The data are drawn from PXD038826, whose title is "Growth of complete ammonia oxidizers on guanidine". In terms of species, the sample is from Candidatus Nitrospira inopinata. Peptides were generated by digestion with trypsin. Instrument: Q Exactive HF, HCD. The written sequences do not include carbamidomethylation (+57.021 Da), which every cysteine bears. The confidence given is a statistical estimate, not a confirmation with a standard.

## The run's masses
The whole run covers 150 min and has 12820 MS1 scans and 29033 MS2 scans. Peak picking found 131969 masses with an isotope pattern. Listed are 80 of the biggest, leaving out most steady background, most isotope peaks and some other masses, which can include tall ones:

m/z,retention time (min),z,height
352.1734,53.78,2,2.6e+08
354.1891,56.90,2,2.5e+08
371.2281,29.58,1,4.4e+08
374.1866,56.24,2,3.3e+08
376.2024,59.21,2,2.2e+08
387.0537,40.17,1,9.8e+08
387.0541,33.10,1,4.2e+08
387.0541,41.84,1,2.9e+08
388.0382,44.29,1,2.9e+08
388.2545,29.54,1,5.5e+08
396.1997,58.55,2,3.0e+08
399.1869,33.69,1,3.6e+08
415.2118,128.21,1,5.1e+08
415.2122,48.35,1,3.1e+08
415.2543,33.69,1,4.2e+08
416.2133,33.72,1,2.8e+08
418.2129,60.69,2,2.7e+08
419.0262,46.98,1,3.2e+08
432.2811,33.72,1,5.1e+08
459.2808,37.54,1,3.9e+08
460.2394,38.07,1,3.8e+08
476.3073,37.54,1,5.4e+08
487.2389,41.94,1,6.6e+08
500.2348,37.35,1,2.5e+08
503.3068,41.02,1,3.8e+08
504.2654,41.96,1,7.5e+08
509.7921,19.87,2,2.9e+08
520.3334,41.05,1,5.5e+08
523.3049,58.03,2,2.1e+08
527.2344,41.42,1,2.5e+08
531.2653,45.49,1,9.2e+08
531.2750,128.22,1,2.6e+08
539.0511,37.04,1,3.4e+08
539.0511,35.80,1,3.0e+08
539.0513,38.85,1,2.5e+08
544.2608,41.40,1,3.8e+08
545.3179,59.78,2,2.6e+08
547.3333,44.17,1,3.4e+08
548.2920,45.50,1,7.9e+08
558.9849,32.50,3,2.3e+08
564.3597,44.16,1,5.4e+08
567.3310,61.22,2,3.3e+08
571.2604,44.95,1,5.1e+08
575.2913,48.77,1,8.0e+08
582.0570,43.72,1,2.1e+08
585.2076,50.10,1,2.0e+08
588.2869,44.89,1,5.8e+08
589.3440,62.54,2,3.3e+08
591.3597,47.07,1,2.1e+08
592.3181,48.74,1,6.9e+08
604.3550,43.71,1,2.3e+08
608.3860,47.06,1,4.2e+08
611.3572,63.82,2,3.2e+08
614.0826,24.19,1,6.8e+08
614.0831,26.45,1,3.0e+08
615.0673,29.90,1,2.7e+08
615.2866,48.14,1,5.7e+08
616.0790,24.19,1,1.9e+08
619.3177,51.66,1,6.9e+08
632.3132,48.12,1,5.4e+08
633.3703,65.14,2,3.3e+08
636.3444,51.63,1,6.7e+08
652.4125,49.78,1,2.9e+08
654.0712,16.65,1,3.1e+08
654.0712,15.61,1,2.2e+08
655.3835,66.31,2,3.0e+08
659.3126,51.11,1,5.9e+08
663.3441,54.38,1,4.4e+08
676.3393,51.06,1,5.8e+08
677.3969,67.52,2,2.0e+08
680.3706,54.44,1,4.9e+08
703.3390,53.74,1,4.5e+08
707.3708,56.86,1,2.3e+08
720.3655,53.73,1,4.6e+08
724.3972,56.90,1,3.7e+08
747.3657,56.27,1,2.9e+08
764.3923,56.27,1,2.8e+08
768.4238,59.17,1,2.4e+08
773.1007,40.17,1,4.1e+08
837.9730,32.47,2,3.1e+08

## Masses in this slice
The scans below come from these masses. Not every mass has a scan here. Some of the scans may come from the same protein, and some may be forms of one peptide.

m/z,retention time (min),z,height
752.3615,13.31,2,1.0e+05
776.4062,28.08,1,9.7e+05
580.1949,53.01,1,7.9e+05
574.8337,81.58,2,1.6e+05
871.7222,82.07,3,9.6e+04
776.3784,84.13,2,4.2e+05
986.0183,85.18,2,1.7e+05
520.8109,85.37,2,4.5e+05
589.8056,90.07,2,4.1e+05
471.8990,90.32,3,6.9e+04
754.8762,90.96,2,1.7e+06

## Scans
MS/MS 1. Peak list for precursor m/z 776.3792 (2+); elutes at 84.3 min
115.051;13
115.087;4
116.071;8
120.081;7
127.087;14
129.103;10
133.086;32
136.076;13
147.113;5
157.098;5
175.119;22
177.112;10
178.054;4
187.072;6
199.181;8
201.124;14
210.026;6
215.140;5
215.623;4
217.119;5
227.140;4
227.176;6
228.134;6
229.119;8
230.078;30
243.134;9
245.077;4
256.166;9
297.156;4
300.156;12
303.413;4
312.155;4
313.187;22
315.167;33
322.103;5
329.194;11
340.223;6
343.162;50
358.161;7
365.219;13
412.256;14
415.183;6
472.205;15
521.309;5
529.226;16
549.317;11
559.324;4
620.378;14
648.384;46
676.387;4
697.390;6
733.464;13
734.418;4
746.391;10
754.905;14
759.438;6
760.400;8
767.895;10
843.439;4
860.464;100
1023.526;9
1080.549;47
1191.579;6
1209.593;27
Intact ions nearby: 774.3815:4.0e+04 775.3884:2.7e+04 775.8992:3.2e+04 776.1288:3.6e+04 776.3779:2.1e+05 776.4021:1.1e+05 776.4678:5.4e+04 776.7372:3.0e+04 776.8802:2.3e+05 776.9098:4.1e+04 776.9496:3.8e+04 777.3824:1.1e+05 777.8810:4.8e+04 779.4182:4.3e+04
Ranking:
#1 [+43.0058]-ADIEGYPDVGGLFR, highly likely
From: Rubrerythrin (rbr, A0A0S4KSY1, Candidatus Nitrospira)
Annotation:
  115.051 b1
  120.081 immonium F
  129.103 VG-CO internal
  136.076 immonium Y
  157.098 VG internal
  175.119 y1
  187.072 EG internal
  201.124 DI-CO internal
  215.140 IE-CO internal
  228.134 GGL internal
  229.119 DI internal
  230.078 b2
  243.134 IE internal
  300.156 IEG internal
  312.155 PDV internal
  315.167 a3
  343.162 b3
  358.161 DIE internal
  415.183 DIEG internal
  472.205 b4
  529.226 b5
  549.317 y5
  648.384 y6
  746.391 y7-NH3
  843.439 y8-NH3
  860.464 y8
  1023.526 y9
  1080.549 y10
  1191.579 y11-H2O
  1209.593 y11

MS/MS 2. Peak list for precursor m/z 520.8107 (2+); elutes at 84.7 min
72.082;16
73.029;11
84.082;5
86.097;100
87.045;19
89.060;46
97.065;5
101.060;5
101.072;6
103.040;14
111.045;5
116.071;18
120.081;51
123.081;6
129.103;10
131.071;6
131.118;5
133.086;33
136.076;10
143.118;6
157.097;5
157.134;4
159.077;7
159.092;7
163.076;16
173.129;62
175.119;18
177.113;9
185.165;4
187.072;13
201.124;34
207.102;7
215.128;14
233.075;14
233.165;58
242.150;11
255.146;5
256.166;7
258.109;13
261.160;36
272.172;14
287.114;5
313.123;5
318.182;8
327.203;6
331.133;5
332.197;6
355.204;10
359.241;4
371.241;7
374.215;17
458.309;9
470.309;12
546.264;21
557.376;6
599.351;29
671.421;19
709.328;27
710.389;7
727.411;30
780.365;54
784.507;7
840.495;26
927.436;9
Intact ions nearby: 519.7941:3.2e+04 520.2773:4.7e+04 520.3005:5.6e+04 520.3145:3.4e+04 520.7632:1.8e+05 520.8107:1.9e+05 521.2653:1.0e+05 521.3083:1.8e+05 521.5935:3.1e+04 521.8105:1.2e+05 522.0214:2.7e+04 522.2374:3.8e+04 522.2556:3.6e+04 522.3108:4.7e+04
Ranking:
#1 TVIQEVVPR, almost certain
From: Glycoside hydrolase, family 57 (NITINOP_0006, A0A0S4KKV4, Candidatus Nitrospira)
Annotation:
  72.082 immonium V
  86.097 immonium L/I
  101.072 immonium Q
  173.129 a2
  175.119 y1
  201.124 b2
  255.146 y2-NH3
  272.172 y2
  355.204 y6-H2O++
  371.241 y3
  470.309 y4
  599.351 y5
  710.389 y6-NH3
  727.411 y6
  840.495 y7

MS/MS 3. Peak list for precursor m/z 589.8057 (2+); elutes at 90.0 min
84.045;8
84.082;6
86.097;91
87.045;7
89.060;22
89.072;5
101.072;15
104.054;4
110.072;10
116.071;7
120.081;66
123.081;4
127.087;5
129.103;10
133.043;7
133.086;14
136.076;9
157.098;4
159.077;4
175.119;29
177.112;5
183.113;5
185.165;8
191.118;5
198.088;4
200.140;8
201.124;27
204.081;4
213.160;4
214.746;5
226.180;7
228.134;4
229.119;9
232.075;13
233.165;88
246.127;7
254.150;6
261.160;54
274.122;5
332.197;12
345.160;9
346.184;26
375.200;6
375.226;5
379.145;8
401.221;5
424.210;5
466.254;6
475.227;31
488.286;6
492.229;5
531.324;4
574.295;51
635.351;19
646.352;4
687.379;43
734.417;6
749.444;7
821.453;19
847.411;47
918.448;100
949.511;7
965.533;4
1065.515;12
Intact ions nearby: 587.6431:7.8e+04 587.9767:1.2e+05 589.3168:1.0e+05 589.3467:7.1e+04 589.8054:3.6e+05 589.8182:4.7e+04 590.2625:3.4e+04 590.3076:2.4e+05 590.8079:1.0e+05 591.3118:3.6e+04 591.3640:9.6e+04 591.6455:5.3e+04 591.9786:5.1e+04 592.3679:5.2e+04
Ranking:
#1 LFACLVEGNR, almost certain
From: Nitroreductase (NITINOP_0163, A0A0S4KL71, Candidatus Nitrospira)
Annotation:
  84.045 immonium E-H2O
  86.097 immonium L/I
  120.081 immonium F
  133.043 immonium C(cam)
  175.119 y1
  185.165 LV-CO internal
  201.124 VE-CO internal
  204.081 AC-CO internal
  213.160 LV internal
  229.119 VE internal
  232.075 AC internal
  233.165 a2
  246.127 CL-CO internal
  261.160 b2
  274.122 CL internal
  332.197 b3
  345.160 ACL internal
  346.184 y3
  379.145 FAC internal
  424.210 y7++
  475.227 y4
  492.229 b4
  574.295 y5
  687.379 y6
  847.411 y7
  918.448 y8
  1065.515 y9

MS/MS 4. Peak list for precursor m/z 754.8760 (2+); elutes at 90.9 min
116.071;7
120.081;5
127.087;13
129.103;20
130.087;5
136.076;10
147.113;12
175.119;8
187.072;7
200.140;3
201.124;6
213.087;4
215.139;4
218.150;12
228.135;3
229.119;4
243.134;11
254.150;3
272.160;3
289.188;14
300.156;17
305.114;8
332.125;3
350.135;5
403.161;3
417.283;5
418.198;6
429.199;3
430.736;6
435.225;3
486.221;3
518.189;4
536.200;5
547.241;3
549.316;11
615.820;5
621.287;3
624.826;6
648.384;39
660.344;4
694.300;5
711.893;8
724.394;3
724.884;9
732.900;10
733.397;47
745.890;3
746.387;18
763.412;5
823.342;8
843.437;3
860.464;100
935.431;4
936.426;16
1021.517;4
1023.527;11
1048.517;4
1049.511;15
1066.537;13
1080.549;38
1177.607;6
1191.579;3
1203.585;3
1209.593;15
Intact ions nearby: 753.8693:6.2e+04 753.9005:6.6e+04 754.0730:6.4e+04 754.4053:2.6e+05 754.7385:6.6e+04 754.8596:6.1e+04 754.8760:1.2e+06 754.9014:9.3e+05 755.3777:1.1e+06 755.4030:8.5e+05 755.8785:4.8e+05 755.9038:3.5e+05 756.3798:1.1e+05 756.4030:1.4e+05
Against scan 1, this peptide measures about 43.01 Da lighter. Recurring here: scan 1's y1, y5, y6, y8, y9, y10 and y11. Moved by the same mass: that scan's b2 to 187.072, b3 to 300.156, b4 to 429.199, b5 to 486.221.
Ranking:
#1 ADIEGYPDVGGLFR, almost certain
From: Rubrerythrin (rbr, A0A0S4KSY1, Candidatus Nitrospira)
Annotation:
  120.081 immonium F
  136.076 immonium Y
  175.119 y1
  187.072 b2
  201.124 DI-CO internal
  213.087 PD internal
  215.139 IE-CO internal
  228.135 GGL internal
  229.119 DI internal
  243.134 IE internal
  272.160 a3
  300.156 b3
  332.125 EGY-H2O internal
  350.135 EGY internal
  429.199 b4
  430.736 y8++
  486.221 b5
  549.316 y5
  648.384 y6
  746.387 y7-NH3
  763.412 y7
  843.437 y8-NH3
  860.464 y8
  1023.527 y9
  1080.549 y10
  1191.579 y11-H2O
  1209.593 y11

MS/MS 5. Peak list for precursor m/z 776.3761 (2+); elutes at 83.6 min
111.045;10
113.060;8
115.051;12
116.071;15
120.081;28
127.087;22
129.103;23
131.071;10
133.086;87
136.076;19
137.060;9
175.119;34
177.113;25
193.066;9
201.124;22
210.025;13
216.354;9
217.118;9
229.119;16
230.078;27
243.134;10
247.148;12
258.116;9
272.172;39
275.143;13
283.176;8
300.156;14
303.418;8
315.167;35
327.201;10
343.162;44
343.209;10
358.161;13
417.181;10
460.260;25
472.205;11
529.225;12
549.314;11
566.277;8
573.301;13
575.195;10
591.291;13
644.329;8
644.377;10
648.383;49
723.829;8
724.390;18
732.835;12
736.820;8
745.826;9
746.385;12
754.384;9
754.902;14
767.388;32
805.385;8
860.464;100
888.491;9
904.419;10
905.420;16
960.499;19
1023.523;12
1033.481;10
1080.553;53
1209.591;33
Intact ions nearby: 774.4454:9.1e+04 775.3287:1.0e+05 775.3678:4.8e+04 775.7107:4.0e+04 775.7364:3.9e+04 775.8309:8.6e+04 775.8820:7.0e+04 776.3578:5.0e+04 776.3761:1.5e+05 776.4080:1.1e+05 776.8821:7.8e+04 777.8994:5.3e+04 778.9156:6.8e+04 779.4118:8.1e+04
The same precursor as scan 1. The peaks in common include scan 1's b5, y1, y5, y6, y8, y9, y10 and y11.
Ranking:
#1 [+43.0058]-ADIEGYPDVGGLFR, highly likely
From: Rubrerythrin (rbr, A0A0S4KSY1, Candidatus Nitrospira)
Annotation:
  115.051 b1
  120.081 immonium F
  136.076 immonium Y
  175.119 y1
  201.124 DI-CO internal
  229.119 DI internal
  230.078 b2
  243.134 IE internal
  300.156 IEG internal
  315.167 a3
  327.201 VGGL internal
  343.162 b3
  358.161 DIE internal
  472.205 b4
  529.225 b5
  549.314 y5
  648.383 y6
  746.385 y7-NH3
  860.464 y8
  1023.523 y9
  1080.553 y10
  1209.591 y11

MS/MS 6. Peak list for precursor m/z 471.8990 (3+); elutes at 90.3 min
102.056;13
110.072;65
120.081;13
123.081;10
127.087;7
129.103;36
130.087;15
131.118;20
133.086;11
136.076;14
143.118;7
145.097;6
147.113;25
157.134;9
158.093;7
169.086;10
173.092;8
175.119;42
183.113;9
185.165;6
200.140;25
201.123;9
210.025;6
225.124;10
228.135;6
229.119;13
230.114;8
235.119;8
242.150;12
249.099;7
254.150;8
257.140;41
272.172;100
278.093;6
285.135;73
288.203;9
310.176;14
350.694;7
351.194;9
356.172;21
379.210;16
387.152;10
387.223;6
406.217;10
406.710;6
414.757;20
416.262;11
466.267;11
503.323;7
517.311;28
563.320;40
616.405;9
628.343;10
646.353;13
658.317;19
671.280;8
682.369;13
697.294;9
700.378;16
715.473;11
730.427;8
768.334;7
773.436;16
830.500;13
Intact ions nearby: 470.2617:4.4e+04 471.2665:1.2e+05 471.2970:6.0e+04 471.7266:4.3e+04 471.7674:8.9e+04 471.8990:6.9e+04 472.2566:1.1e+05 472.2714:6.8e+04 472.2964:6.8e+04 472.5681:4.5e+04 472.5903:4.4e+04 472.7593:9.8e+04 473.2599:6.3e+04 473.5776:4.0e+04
Ranking:
#1 FHAPEDAETQLR, almost certain
From: Glycoside hydrolase, family 57 (NITINOP_0006, A0A0S4KKV4, Candidatus Nitrospira)
Annotation:
  102.056 immonium E
  110.072 immonium H
  120.081 immonium F
  158.093 y1-NH3
  175.119 y1
  257.140 a2
  285.135 b2
  288.203 y2
  356.172 b3
  416.262 y3
  517.311 y4
  628.343 y5-H2O
  646.353 y5
  697.294 b6
  768.334 b7

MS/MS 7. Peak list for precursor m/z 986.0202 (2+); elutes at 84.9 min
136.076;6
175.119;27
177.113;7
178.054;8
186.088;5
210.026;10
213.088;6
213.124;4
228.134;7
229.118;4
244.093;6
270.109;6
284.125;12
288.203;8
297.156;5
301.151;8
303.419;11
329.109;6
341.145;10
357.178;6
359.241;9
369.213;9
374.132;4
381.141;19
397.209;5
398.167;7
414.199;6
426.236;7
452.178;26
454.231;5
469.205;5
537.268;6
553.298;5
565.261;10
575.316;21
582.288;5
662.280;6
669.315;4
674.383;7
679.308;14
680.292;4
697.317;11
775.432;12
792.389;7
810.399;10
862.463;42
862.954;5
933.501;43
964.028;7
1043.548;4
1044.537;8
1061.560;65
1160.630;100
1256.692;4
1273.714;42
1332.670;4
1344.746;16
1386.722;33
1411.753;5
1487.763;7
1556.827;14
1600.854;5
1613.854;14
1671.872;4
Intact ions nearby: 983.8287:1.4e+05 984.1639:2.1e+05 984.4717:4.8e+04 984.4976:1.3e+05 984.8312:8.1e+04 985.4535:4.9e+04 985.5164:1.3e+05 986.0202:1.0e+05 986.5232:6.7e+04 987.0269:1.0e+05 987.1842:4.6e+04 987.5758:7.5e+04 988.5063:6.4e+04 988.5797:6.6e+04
Ranking:
#1 LDQGPDAIVQASTVSEAIR as its M+1 isotope, almost certain
From: Glycoside hydrolase, family 57 (NITINOP_0006, A0A0S4KKV4, Candidatus Nitrospira)
Annotation:
  175.119 y1
  186.088 QG internal
  213.088 PD internal
  228.134 VQ internal
  229.118 b2
  244.093 DQ internal
  270.109 GPD internal
  284.125 PDA internal
  288.203 y2
  341.145 GPDA internal
  357.178 b3
  359.241 y3
  397.209 PDAI internal
  398.167 DQGP internal
  414.199 b4
  575.316 y5
  674.383 y6
  679.308 b7-H2O
  680.292 b7-NH3
  697.317 b7
  775.432 y7
  792.389 b8-H2O
  810.399 b8
  862.463 y8
  933.501 y9
  1043.548 y10-H2O
  1044.537 y10-NH3
  1061.560 y10
  1160.630 y11
  1256.692 y12-NH3
  1273.714 y12
  1344.746 y13
  1556.827 y15
  1613.854 y16

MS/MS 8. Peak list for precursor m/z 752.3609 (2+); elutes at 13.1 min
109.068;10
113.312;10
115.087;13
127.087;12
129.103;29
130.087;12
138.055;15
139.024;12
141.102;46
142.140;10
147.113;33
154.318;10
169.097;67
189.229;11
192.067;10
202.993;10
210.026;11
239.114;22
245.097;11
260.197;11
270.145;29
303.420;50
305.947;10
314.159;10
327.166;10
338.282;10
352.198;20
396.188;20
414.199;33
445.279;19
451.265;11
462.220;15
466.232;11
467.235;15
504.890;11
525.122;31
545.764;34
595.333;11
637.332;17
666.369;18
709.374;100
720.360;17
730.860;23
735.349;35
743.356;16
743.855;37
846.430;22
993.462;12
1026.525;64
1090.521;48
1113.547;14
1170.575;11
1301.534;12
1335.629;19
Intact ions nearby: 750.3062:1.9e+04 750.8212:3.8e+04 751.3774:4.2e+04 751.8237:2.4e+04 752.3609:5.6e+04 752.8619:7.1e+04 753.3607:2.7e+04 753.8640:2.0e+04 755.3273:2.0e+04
Ranking:
#1 PATGSPM[+15.9949]GNTEANLK, almost certain
From: Rubrerythrin (rbr, A0A0S4KSY1, Candidatus Nitrospira)
Annotation:
  129.103 y1-H2O
  130.087 y1-NH3
  141.102 a2
  147.113 y1
  169.097 b2
  260.197 y2
  270.145 b3
  327.166 b4
  396.188 b5-H2O
  414.199 b5
  445.279 y4
  545.764 y10++
  720.360 p-CH4SO++
  743.356 p-H2O++
  846.430 y8
  993.462 y9
  1026.525 y10-CH4SO
  1090.521 y10
  1113.547 y11-CH4SO
  1170.575 y12-CH4SO
  1335.629 y13

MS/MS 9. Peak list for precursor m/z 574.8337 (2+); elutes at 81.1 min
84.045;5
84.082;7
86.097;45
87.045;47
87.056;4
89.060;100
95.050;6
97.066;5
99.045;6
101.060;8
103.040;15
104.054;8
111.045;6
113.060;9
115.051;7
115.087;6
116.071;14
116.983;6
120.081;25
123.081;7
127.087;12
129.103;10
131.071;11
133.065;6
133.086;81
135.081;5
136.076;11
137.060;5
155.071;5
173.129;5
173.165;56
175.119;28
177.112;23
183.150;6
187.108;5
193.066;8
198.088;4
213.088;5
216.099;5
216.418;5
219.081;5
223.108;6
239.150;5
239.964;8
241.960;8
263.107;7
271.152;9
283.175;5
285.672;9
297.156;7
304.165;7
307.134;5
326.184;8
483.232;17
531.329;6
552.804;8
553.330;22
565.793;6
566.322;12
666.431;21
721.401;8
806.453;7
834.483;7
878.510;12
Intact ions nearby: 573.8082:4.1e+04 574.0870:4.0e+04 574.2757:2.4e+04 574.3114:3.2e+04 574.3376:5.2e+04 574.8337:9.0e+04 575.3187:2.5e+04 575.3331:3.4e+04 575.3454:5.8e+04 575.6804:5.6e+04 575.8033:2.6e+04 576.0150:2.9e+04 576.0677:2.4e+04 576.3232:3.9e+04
Ranking:
#1 [+43.0058]-ARPDLPLPAR, more likely than not
From: Glycoside hydrolase, family 57 (NITINOP_0006, A0A0S4KKV4, Candidatus Nitrospira), if the peptide is right
Annotation:
  86.097 immonium L/I
  87.056 a1
  115.051 b1
  175.119 y1
  271.152 b2
  326.184 y3-NH3
  483.232 b4
  566.322 p-NH3++
  666.431 y6
  806.453 b7
  878.510 y8

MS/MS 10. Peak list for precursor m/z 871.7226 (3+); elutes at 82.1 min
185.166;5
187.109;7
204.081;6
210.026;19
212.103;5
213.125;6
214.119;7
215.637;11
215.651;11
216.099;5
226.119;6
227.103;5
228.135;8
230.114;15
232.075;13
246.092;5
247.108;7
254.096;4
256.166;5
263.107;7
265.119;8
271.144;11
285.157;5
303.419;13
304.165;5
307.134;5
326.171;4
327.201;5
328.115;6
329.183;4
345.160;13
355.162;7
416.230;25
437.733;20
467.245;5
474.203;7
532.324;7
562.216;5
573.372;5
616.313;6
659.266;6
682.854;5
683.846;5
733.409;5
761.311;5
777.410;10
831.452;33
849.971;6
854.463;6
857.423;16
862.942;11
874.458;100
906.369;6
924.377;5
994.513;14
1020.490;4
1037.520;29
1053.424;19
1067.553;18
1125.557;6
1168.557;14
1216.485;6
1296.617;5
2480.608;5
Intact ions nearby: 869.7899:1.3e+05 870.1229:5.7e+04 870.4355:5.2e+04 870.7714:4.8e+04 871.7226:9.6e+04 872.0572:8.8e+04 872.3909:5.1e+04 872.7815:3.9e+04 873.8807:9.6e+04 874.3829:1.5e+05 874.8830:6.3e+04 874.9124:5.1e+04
Ranking:
#1 CAIEGETYEYTQMYPGMAK[+43.0058]TAR, highly likely
From: Rubrerythrin (rbr, A0A0S4KSY1, Candidatus Nitrospira)
Annotation:
  204.081 a2
  212.103 TQ-H2O internal
  230.114 TQ internal
  232.075 b2
  247.108 TY-H2O internal
  265.119 TY internal
  345.160 b3
  437.733 y8++
  474.203 b4
  761.311 b7
  777.410 y7
  874.458 y8
  906.369 b8-H2O
  924.377 b8
  1020.490 y9-NH3
  1037.520 y9
  1053.424 b9
  1168.557 y10
  1216.485 b10
  1296.617 y11

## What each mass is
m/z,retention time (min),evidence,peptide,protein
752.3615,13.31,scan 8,PATGSPM[+15.9949]GNTEANLK,rbr
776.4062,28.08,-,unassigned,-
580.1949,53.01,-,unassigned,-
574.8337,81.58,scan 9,[+43.0058]-ARPDLPLPAR (uncertain),"Glycoside hydrolase, family 57 (A0A0S4KKV4), if the peptide is right"
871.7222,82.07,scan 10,CAIEGETYEYTQMYPGMAK[+43.0058]TAR,rbr
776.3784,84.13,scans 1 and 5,[+43.0058]-ADIEGYPDVGGLFR,rbr
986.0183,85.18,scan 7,LDQGPDAIVQASTVSEAIR as its M+1 isotope,"Glycoside hydrolase, family 57 (A0A0S4KKV4)"
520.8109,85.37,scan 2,TVIQEVVPR,"Glycoside hydrolase, family 57 (A0A0S4KKV4)"
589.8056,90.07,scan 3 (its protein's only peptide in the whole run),LFACLVEGNR,Nitroreductase (A0A0S4KL71) (rests on one peptide)
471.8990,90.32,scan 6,FHAPEDAETQLR,"Glycoside hydrolase, family 57 (A0A0S4KKV4)"
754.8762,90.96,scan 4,ADIEGYPDVGGLFR,rbr

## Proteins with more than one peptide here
- Scans 1, 4, 5, 8 and 10: 3 peptides of Rubrerythrin (rbr, A0A0S4KSY1, Candidatus Nitrospira). These scans cover residues 35-48 and 71-107 of its 140 residues.
- Scans 2, 6 and 7: 3 peptides of Glycoside hydrolase, family 57 (NITINOP_0006, A0A0S4KKV4, Candidatus Nitrospira). These scans cover residues 190-198, 242-253 and 410-428 of its 734 residues. Scan 9 may belong here too.